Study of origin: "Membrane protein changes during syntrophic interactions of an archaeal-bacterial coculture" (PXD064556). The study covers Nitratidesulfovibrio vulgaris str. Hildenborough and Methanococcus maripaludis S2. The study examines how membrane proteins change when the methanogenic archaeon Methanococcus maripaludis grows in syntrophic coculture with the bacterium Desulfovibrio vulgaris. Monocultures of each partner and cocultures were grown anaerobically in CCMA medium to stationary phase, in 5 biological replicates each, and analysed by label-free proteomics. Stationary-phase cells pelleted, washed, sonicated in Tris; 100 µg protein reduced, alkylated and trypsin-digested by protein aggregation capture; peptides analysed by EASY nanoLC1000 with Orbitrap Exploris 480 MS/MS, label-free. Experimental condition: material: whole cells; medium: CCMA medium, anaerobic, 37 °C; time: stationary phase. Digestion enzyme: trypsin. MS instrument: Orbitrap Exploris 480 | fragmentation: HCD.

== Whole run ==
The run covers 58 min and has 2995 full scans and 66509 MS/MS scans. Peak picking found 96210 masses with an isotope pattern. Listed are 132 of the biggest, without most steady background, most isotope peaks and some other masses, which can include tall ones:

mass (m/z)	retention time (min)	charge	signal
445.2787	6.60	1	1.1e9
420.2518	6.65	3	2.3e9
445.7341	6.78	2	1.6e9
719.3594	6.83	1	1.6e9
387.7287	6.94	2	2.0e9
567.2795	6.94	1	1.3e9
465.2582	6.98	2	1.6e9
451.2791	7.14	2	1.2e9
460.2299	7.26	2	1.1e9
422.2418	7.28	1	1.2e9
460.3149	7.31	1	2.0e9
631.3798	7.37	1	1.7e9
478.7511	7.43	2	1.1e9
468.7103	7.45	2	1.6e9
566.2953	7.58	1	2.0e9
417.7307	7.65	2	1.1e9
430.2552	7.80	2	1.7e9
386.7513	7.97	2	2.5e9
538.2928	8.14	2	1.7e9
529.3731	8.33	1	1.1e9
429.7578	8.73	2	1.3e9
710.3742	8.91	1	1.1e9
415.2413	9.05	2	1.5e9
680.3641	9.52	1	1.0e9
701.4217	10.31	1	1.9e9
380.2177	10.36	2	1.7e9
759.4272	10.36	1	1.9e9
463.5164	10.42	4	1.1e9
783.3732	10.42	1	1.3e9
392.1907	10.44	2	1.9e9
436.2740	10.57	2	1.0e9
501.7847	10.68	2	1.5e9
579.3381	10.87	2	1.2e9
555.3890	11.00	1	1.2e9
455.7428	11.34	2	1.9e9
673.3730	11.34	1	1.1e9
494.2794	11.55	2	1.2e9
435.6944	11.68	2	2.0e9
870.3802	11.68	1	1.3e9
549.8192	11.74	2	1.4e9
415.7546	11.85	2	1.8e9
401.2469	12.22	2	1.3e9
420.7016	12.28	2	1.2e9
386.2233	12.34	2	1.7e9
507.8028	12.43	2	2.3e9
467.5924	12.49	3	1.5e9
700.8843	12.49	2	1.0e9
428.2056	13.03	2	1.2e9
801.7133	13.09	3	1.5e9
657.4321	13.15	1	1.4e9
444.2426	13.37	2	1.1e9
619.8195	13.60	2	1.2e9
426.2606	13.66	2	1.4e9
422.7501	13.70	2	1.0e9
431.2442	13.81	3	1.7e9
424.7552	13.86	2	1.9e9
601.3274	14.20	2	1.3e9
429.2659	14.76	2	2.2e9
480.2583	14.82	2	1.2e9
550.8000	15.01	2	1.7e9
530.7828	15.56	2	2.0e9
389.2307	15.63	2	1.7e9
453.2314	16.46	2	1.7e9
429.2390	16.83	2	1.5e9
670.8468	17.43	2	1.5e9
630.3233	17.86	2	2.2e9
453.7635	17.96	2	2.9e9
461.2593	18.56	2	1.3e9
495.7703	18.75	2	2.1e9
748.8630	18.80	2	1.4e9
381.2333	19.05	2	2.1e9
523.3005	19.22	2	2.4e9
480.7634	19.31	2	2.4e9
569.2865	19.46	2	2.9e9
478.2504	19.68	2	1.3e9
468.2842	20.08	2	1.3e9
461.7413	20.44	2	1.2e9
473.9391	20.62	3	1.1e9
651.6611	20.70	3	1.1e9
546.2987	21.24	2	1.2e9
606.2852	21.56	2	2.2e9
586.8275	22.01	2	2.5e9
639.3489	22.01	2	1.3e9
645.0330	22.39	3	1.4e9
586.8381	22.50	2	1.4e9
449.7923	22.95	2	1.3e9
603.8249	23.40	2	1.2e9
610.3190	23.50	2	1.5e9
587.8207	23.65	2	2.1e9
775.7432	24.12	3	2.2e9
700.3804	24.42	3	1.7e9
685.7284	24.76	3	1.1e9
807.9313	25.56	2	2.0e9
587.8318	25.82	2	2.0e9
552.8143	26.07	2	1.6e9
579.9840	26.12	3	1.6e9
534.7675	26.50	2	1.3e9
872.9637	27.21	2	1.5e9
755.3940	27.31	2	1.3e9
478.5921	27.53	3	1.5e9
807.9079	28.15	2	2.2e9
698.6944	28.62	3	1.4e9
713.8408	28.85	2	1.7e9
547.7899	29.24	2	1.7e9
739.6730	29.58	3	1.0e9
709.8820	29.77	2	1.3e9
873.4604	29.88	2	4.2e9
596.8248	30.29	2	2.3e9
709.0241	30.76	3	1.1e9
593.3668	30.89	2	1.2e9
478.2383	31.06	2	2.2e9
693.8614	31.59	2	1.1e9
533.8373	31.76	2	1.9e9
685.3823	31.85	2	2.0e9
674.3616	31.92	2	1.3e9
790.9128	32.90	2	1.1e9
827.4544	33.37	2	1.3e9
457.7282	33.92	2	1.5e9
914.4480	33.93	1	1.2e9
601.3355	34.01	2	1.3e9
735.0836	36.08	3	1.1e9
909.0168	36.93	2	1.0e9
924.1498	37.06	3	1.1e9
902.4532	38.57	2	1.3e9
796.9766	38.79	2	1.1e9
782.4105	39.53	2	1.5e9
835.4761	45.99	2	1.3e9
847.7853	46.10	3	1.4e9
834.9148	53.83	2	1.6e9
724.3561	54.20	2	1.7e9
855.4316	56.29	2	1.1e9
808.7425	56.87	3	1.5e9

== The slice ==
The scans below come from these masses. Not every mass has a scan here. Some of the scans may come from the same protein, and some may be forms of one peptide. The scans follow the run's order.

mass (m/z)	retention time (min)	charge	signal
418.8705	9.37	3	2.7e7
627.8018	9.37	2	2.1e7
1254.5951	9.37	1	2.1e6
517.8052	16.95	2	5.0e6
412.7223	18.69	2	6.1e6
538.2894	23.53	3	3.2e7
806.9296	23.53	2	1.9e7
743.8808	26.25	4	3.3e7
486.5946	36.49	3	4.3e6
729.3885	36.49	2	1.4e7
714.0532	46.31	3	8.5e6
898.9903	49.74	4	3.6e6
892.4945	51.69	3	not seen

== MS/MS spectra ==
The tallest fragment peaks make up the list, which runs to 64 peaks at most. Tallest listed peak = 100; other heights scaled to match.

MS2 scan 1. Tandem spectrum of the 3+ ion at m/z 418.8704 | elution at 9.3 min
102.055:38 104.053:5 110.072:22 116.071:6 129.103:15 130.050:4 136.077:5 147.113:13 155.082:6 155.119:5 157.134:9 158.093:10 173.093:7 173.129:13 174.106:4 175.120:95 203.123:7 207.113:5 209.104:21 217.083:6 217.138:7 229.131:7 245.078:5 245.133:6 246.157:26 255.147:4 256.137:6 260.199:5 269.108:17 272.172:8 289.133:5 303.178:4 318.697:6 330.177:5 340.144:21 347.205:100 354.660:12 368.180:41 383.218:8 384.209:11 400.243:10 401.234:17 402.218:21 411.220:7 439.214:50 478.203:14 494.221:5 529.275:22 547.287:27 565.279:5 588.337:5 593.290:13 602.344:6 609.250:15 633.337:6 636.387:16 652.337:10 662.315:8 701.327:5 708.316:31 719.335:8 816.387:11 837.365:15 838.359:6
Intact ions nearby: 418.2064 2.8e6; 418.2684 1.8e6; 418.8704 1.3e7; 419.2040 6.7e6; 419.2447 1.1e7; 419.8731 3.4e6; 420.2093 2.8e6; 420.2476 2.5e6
Assignment: VMHAPGDEATAR (prob. 0.99)
Fragment ions:
| m/z | ion |
|---|---|
| 102.055 | immonium E |
| 104.053 | immonium M |
| 110.072 | immonium H |
| 155.082 | int. PG |
| 158.093 | y1-17 |
| 173.093 | int. AT |
| 174.106 | y3^2+ |
| 175.120 | y1 |
| 203.123 | a2 |
| 209.104 | int. HA |
| 217.083 | int. DE-28 |
| 229.131 | y2-17 |
| 245.078 | int. DE |
| 246.157 | y2 |
| 269.108 | int. MH |
| 330.177 | y3-17 |
| 340.144 | int. MHA |
| 347.205 | y3 |
| 354.660 | b7^2+ |
| 368.180 | b3 |
| 411.220 | a4 |
| 439.214 | b4 |
| 529.275 | y5-18 |
| 547.287 | y5 |
| 593.290 | b6 |
| 662.315 | y6 |
| 701.327 | y7-18 |
| 708.316 | b7 |
| 719.335 | y7 |
| 816.387 | y8 |
| 837.365 | b8 |

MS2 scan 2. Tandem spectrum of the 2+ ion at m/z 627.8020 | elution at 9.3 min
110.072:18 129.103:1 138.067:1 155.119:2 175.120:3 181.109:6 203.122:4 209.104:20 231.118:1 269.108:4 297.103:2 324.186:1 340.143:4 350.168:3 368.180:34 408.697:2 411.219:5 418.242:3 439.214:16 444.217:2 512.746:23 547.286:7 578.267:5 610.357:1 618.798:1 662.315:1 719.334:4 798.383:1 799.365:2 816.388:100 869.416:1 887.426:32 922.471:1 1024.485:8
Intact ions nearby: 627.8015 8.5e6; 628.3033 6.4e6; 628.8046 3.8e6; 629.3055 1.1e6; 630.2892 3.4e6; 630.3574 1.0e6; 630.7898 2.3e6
The same neutral mass as scan 1, at another charge and at about the same time. The peaks in common include that scan's b3, b4, y1, y5, y6, y7 and y8.
Assignment: VMHAPGDEATAR (prob. 0.99)
Fragment ions:
| m/z | ion |
|---|---|
| 110.072 | immonium H |
| 175.120 | y1 |
| 181.109 | int. HA-28 |
| 203.122 | a2 |
| 209.104 | int. HA |
| 231.118 | b2 |
| 269.108 | int. MH |
| 340.143 | int. MHA |
| 350.168 | b3-18 |
| 368.180 | b3 |
| 408.697 | y8^2+ |
| 411.219 | a4 |
| 418.242 | y4 |
| 439.214 | b4 |
| 444.217 | y9^2+ |
| 512.746 | y10^2+ |
| 547.286 | y5 |
| 578.267 | y11^2+ |
| 618.798 | precursor-18^2+ |
| 662.315 | y6 |
| 719.334 | y7 |
| 798.383 | y8-18 |
| 799.365 | y8-17 |
| 816.388 | y8 |
| 869.416 | y9-18 |
| 887.426 | y9 |
| 1024.485 | y10 |

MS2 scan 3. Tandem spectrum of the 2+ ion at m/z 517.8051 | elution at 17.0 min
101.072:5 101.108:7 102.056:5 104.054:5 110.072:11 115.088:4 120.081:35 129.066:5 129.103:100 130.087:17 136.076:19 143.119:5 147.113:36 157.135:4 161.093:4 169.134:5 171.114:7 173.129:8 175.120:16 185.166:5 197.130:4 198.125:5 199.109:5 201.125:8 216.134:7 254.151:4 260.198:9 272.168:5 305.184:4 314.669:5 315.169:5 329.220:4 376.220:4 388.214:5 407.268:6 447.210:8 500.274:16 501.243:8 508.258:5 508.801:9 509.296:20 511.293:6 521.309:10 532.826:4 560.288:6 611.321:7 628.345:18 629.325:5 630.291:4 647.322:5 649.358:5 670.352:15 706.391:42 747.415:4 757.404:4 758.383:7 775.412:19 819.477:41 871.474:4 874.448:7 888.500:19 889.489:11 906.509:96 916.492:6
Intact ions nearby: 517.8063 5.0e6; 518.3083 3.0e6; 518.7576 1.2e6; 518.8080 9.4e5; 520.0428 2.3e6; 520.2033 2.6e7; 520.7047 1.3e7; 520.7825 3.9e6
Assignment: KSLGQNFLK (prob. 0.99)
Fragment ions:
| m/z | ion |
|---|---|
| 101.072 | immonium Q |
| 101.108 | a1 |
| 120.081 | immonium F |
| 129.103 | y1-18 |
| 130.087 | y1-17 |
| 143.119 | int. LG-28 |
| 147.113 | y1 |
| 171.114 | int. LG |
| 173.129 | int. SL-28 |
| 198.125 | b2-18 |
| 199.109 | b2-17 |
| 201.125 | int. SL |
| 216.134 | b2 |
| 260.198 | y2 |
| 329.220 | b3 |
| 388.214 | b7^2+ |
| 407.268 | y3 |
| 508.801 | precursor-18^2+ |
| 509.296 | precursor-17^2+ |
| 521.309 | y4 |
| 611.321 | b6-17 |
| 628.345 | b6 |
| 706.391 | y6 |
| 747.415 | a7 |
| 757.404 | b7-18 |
| 758.383 | b7-17 |
| 775.412 | b7 |
| 819.477 | y7 |
| 871.474 | b8-17 |
| 888.500 | b8 |
| 889.489 | y8-17 |
| 906.509 | y8 |

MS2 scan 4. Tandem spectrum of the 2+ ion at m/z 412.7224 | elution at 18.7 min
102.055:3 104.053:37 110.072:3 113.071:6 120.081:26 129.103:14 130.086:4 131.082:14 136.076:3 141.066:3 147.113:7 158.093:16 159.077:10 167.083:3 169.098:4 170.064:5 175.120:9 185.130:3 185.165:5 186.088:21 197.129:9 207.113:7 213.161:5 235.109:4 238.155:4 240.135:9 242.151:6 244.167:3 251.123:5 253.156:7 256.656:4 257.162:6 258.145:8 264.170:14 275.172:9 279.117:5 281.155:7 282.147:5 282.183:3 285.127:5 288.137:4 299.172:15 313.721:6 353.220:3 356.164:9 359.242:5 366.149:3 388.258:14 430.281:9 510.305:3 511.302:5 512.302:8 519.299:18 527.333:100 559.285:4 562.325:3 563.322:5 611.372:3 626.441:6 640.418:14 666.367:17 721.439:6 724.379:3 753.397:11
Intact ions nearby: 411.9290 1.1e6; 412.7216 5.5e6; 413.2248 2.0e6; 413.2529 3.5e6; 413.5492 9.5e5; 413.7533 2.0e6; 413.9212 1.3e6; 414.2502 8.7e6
Assignment: ASFMIQK (prob. 0.99)
Fragment ions:
| m/z | ion |
|---|---|
| 104.053 | immonium M |
| 120.081 | immonium F |
| 129.103 | y1-18 |
| 130.086 | y1-17 |
| 131.082 | a2 |
| 141.066 | b2-18 |
| 147.113 | y1 |
| 159.077 | b2 |
| 257.162 | y2-18 |
| 258.145 | y2-17 |
| 275.172 | y2 |
| 288.137 | b3-18 |
| 366.149 | int. SFM |
| 388.258 | y3 |
| 519.299 | y4 |
| 666.367 | y5 |
| 753.397 | y6 |
Probable second peptide in the scan: NALPALAR (2+, m/z 413.25): y1 175.120, b2 186.088, b3 299.172, y3 359.242, y4 430.281, y5 527.333, y6 640.418

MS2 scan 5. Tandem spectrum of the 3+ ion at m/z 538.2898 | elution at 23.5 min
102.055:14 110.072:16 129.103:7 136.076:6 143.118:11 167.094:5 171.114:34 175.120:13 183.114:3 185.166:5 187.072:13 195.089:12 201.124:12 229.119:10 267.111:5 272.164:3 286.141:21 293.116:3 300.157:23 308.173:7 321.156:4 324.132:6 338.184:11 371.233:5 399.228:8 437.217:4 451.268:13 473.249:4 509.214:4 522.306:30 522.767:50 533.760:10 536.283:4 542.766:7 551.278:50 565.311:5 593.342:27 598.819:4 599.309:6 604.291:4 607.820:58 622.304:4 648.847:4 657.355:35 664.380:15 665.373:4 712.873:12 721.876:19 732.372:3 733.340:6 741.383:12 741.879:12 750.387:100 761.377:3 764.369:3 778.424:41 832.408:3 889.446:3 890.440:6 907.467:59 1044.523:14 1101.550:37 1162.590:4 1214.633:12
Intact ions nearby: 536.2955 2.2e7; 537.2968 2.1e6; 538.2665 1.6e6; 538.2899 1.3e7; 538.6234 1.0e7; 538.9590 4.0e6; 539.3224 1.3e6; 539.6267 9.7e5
Assignment: LGEVLGHENAAALYR (prob. 0.99)
Fragment ions:
| m/z | ion |
|---|---|
| 102.055 | immonium E |
| 110.072 | immonium H |
| 136.076 | immonium Y |
| 143.118 | a2 |
| 167.094 | int. GH-28 |
| 171.114 | b2 |
| 175.120 | y1 |
| 187.072 | int. GE |
| 195.089 | int. GH |
| 201.124 | int. EV-28 |
| 229.119 | int. EV |
| 267.111 | int. HE |
| 272.164 | a3 |
| 286.141 | int. GEV |
| 300.157 | b3 |
| 308.173 | int. LGH |
| 321.156 | y2-17 |
| 324.132 | int. GHE |
| 338.184 | y2 |
| 371.233 | a4 |
| 399.228 | b4 |
| 437.217 | int. LGHE |
| 451.268 | y3 |
| 522.306 | y4 |
| 522.767 | y9^2+ |
| 542.766 | y10-17^2+ |
| 551.278 | y10^2+ |
| 593.342 | y5 |
| 598.819 | y11-18^2+ |
| 599.309 | y11-17^2+ |
| 607.820 | y11^2+ |
| 648.847 | y12-17^2+ |
| 657.355 | y12^2+ |
| 664.380 | y6 |
| 712.873 | y13-18^2+ |
| 721.876 | y13^2+ |
| 741.383 | y14-18^2+ |
| 741.879 | y14-17^2+ |
| 750.387 | y14^2+ |
| 778.424 | y7 |
| 890.440 | y8-17 |
| 907.467 | y8 |
| 1044.523 | y9 |
| 1101.550 | y10 |
| 1162.590 | b12 |
| 1214.633 | y11 |

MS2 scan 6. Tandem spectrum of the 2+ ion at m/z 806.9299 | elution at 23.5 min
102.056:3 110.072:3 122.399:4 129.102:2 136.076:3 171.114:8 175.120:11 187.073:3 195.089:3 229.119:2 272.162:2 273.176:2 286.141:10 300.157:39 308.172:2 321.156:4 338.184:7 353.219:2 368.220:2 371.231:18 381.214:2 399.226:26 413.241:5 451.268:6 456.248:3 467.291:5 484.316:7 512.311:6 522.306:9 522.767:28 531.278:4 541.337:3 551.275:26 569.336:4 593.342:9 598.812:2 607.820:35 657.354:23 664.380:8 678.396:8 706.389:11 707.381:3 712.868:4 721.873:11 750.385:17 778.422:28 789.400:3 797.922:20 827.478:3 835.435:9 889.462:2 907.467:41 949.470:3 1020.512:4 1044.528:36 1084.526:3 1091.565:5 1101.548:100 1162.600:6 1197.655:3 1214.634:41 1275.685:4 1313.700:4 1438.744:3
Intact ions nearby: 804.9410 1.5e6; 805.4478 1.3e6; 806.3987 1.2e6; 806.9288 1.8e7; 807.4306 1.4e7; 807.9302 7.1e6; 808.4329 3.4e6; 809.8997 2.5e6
Same neutral mass as scan 5, at another charge and at about the same time. The peaks in common include scan 5's y9^2+, y10, y10^2+, y11, y11^2+, y12^2+, y13^2+ and y14^2+.
Assignment: LGEVLGHENAAALYR (prob. 0.99)
Fragment ions:
| m/z | ion |
|---|---|
| 102.056 | immonium E |
| 110.072 | immonium H |
| 136.076 | immonium Y |
| 171.114 | b2 |
| 175.120 | y1 |
| 187.073 | int. GE |
| 195.089 | int. GH |
| 229.119 | int. EV |
| 272.162 | a3 |
| 286.141 | int. GEV |
| 300.157 | b3 |
| 308.172 | int. LGH |
| 321.156 | y2-17 |
| 338.184 | y2 |
| 371.231 | a4 |
| 381.214 | b4-18 |
| 399.226 | b4 |
| 451.268 | y3 |
| 484.316 | a5 |
| 512.311 | b5 |
| 522.306 | y4 |
| 522.767 | y9^2+ |
| 541.337 | a6 |
| 551.275 | y10^2+ |
| 569.336 | b6 |
| 593.342 | y5 |
| 598.812 | y11-18^2+ |
| 607.820 | y11^2+ |
| 657.354 | y12^2+ |
| 664.380 | y6 |
| 678.396 | a7 |
| 706.389 | b7 |
| 712.868 | y13-18^2+ |
| 721.873 | y13^2+ |
| 750.385 | y14^2+ |
| 778.422 | y7 |
| 797.922 | precursor-18^2+ |
| 835.435 | b8 |
| 889.462 | y8-18 |
| 907.467 | y8 |
| 949.470 | b9 |
| 1020.512 | b10 |
| 1044.528 | y9 |
| 1084.526 | y10-17 |
| 1101.548 | y10 |
| 1162.600 | b12 |
| 1214.634 | y11 |
| 1275.685 | b13 |
| 1313.700 | y12 |
| 1438.744 | b14 |

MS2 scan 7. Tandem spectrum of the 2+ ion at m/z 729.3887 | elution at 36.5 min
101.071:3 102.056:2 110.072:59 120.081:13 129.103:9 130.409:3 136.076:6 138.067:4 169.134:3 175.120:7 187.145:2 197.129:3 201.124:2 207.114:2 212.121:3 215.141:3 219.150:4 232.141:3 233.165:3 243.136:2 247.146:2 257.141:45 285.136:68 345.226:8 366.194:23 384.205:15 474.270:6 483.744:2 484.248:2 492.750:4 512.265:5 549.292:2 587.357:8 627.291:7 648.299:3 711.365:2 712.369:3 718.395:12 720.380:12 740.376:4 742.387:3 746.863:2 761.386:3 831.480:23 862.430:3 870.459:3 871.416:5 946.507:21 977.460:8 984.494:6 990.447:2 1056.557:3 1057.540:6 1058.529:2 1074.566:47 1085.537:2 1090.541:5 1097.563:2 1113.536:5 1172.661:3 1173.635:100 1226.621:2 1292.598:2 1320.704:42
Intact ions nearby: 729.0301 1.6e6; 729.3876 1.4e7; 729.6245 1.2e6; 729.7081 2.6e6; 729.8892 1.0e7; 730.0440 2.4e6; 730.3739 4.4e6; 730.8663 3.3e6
Assignment: HFVQDLMLELGR (prob. 0.99)
Fragment ions:
| m/z | ion |
|---|---|
| 101.071 | immonium Q |
| 102.056 | immonium E |
| 110.072 | immonium H |
| 120.081 | immonium F |
| 175.120 | y1 |
| 215.141 | int. LE-28 |
| 219.150 | int. FV-28 |
| 232.141 | y2 |
| 243.136 | int. LE |
| 247.146 | int. FV |
| 257.141 | a2 |
| 285.136 | b2 |
| 345.226 | y3 |
| 366.194 | b3-18 |
| 384.205 | b3 |
| 474.270 | y4 |
| 483.744 | b8-18^2+ |
| 484.248 | b8-18^2+ 13C |
| 492.750 | b8^2+ |
| 512.265 | b4 |
| 587.357 | y5 |
| 627.291 | b5 |
| 718.395 | y6 |
| 720.380 | precursor-18^2+ |
| 740.376 | b6 |
| 831.480 | y7 |
| 871.416 | b7 |
| 946.507 | y8 |
| 984.494 | b8 |
| 1056.557 | y9-18 |
| 1057.540 | y9-17 |
| 1074.566 | y9 |
| 1113.536 | b9 |
| 1173.635 | y10 |
| 1226.621 | b10 |
| 1320.704 | y11 |
Probable second peptide in the scan: QSRQELQNLLDTLNEETR (3+, m/z 729.71): y5 648.299, b6 742.387, y6 761.386, y7 862.430, y8 977.460, y9 1090.541

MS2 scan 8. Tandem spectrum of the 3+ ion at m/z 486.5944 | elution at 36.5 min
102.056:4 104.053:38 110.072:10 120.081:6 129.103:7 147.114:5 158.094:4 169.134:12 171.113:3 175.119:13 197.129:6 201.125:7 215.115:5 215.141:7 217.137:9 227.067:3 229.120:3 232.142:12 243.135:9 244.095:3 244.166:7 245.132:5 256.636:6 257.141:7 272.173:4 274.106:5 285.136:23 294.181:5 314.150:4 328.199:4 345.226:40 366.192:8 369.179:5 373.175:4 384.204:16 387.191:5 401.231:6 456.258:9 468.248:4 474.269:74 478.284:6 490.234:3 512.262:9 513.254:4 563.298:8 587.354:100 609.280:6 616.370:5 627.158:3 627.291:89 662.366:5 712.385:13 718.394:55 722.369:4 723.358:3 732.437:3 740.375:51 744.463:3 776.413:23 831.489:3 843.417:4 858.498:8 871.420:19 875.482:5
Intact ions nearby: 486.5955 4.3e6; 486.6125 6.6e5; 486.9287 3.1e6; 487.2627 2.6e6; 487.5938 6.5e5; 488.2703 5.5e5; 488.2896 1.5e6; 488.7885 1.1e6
Same neutral mass as scan 7, in a different charge state and at about the same time. The peaks in common include scan 7's b6, b7, y1, y2, y3, y4, y5 and y6.
Assignment: HFVQDLMLELGR (prob. 0.99)
Fragment ions:
| m/z | ion |
|---|---|
| 102.056 | immonium E |
| 104.053 | immonium M |
| 110.072 | immonium H |
| 120.081 | immonium F |
| 158.094 | y1-17 |
| 171.113 | int. LG |
| 175.119 | y1 |
| 201.125 | int. DL-28 |
| 215.115 | y2-17 |
| 215.141 | int. LE-28 |
| 217.137 | int. LM-28 |
| 229.120 | int. DL |
| 232.142 | y2 |
| 243.135 | int. LE |
| 244.095 | int. QD |
| 245.132 | int. LM |
| 256.636 | b4^2+ |
| 257.141 | a2 |
| 285.136 | b2 |
| 294.181 | y5^2+ |
| 314.150 | b5^2+ |
| 328.199 | y3-17 |
| 345.226 | y3 |
| 366.192 | b3-18 |
| 384.204 | b3 |
| 456.258 | y4-18 |
| 474.269 | y4 |
| 490.234 | int. FVQD |
| 512.262 | b4 |
| 587.354 | y5 |
| 609.280 | b5-18 |
| 627.291 | b5 |
| 712.385 | a6 |
| 718.394 | y6 |
| 722.369 | b6-18 |
| 740.375 | b6 |
| 843.417 | a7 |
| 871.420 | b7 |

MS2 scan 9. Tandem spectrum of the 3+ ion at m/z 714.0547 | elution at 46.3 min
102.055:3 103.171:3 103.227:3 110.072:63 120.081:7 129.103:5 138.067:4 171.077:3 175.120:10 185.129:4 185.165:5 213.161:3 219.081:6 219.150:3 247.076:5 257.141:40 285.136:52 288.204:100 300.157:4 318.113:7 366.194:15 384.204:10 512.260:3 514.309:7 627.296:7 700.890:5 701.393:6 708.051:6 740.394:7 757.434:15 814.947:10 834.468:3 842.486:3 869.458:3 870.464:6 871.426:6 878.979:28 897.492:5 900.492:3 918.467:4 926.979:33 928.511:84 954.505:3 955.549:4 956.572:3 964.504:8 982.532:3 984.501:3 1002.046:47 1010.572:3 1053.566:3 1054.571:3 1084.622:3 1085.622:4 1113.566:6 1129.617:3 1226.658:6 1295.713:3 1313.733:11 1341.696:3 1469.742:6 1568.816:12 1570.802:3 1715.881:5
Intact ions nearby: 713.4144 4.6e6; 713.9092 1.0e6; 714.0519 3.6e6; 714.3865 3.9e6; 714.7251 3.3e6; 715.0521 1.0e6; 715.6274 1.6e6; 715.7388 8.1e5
Against scan 7, this peptide measures about 682.38 Da heavier. The peaks in common include that scan's b2, b3, b4, b5, b8 and y1.
Assignment: HFVQDLMLELGRVQADLR (prob. 0.99)
Fragment ions:
| m/z | ion |
|---|---|
| 102.055 | immonium E |
| 110.072 | immonium H |
| 120.081 | immonium F |
| 175.120 | y1 |
| 257.141 | a2 |
| 285.136 | b2 |
| 288.204 | y2 |
| 300.157 | int. ELG |
| 366.194 | b3-18 |
| 384.204 | b3 |
| 512.260 | b4 |
| 514.309 | y9^2+ |
| 627.296 | b5 |
| 700.890 | y12^2+ |
| 701.393 | y6 |
| 708.051 | precursor-18^3+ |
| 757.434 | y13^2+ |
| 814.947 | y14^2+ |
| 869.458 | b15^2+ |
| 870.464 | y15-17^2+ |
| 878.979 | y15^2+ |
| 897.492 | y8-17 |
| 918.467 | b16-17^2+ |
| 926.979 | b16^2+ |
| 928.511 | y16^2+ |
| 984.501 | b8 |
| 1002.046 | y17^2+ |
| 1010.572 | y9-17 |

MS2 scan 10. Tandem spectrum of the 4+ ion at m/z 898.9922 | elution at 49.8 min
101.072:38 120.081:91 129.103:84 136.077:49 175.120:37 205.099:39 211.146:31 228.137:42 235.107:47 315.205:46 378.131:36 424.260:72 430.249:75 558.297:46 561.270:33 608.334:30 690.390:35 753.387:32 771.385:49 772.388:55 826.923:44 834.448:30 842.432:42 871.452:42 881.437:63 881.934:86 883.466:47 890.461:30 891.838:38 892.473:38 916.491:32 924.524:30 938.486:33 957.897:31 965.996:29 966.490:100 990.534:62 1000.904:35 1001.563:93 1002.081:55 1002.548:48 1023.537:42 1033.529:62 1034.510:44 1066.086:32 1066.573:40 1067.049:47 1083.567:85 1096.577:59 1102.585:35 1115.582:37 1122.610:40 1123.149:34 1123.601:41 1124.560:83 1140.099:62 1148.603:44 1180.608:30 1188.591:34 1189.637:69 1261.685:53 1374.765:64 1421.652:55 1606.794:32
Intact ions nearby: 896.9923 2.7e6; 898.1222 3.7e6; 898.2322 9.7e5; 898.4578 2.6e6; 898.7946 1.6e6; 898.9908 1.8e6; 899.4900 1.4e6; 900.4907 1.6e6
Assignment: LHPLAGTPEAQVVLTDALLFPWERLDAAHPWK via the M+1 peak (prob. 0.90)
Fragment ions:
| m/z | ion |
|---|---|
| 101.072 | immonium Q |
| 120.081 | immonium F |
| 129.103 | y1-18 |
| 430.249 | y3 |
| 558.297 | b11^2+ |
| 690.390 | b7 |
| 753.387 | y12^2+ |
| 826.923 | y13^2+ |
| 883.466 | y14^2+ |
| 916.491 | b9 |
| 1083.567 | y18^2+ |
| 1115.582 | b11 |
| 1140.099 | y19^2+ |
| 1189.637 | y20^2+ |

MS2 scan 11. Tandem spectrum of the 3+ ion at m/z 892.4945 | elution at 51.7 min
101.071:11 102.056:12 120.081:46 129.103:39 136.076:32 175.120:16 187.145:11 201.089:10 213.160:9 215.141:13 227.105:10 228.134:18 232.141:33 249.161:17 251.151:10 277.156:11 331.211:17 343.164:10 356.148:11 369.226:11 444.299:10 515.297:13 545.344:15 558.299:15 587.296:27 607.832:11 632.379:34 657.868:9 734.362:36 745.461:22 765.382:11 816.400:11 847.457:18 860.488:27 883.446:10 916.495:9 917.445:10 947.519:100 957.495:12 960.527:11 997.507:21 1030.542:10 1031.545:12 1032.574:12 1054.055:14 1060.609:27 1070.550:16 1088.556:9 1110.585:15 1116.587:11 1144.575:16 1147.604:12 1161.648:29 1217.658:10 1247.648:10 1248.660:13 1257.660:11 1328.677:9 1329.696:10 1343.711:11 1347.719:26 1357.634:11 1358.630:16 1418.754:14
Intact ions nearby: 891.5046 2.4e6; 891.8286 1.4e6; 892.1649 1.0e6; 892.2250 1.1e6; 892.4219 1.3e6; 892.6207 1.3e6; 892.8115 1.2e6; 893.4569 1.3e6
Assignment: LHPLAGTPEAQVVLTDALLFPWER via the M+2 peak (prob. 0.90)
Fragment ions:
| m/z | ion |
|---|---|
| 101.071 | immonium Q |
| 102.056 | immonium E |
| 120.081 | immonium F |
| 175.120 | y1 |
| 251.151 | b2 |
| 558.299 | b11^2+ |
| 587.296 | y4 |
| 607.832 | b12^2+ |
| 734.362 | y5 |
| 847.457 | y6 |
| 916.495 | b9 |
| 960.527 | y7 |
| 1247.648 | y10 |
| 1248.660 | y10 13C |
| 1343.711 | y11-17 |

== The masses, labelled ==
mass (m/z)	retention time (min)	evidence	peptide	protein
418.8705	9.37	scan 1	VMHAPGDEATAR	Glycosyltransferase (Q72AU9)
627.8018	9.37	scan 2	VMHAPGDEATAR	Glycosyltransferase (Q72AU9)
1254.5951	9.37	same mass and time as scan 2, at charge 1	VMHAPGDEATAR	Glycosyltransferase (Q72AU9)
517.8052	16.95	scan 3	KSLGQNFLK	rsmA
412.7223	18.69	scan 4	ASFMIQK	rsmA
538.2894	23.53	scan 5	LGEVLGHENAAALYR	Glycosyltransferase (Q72AU9)
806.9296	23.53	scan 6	LGEVLGHENAAALYR	Glycosyltransferase (Q72AU9)
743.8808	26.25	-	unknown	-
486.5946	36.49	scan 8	HFVQDLMLELGR	Glycosyltransferase (Q72AU9)
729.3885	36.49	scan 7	HFVQDLMLELGR	Glycosyltransferase (Q72AU9)
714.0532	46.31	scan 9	HFVQDLMLELGRVQADLR	Glycosyltransferase (Q72AU9)
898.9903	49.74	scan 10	LHPLAGTPEAQVVLTDALLFPWERLDAAHPWK via the M+1 peak	rsmA
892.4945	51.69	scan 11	LHPLAGTPEAQVVLTDALLFPWER via the M+2 peak	rsmA

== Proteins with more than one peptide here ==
- Scans 1, 2, 5, 6, 7, 8 and 9: 4 peptides of Glycosyltransferase (DVU_1891, Q72AU9, Nitratidesulfovibrio vulgaris). These scans cover residues 31-75 of its 253 residues.
- Scans 3, 4, 10 and 11: 4 peptides of Ribosomal RNA small subunit methyltransferase A (rsmA, Q72B41, Nitratidesulfovibrio vulgaris). These scans cover residues 7-15, 72-103 and 130-136 of its 266 residues.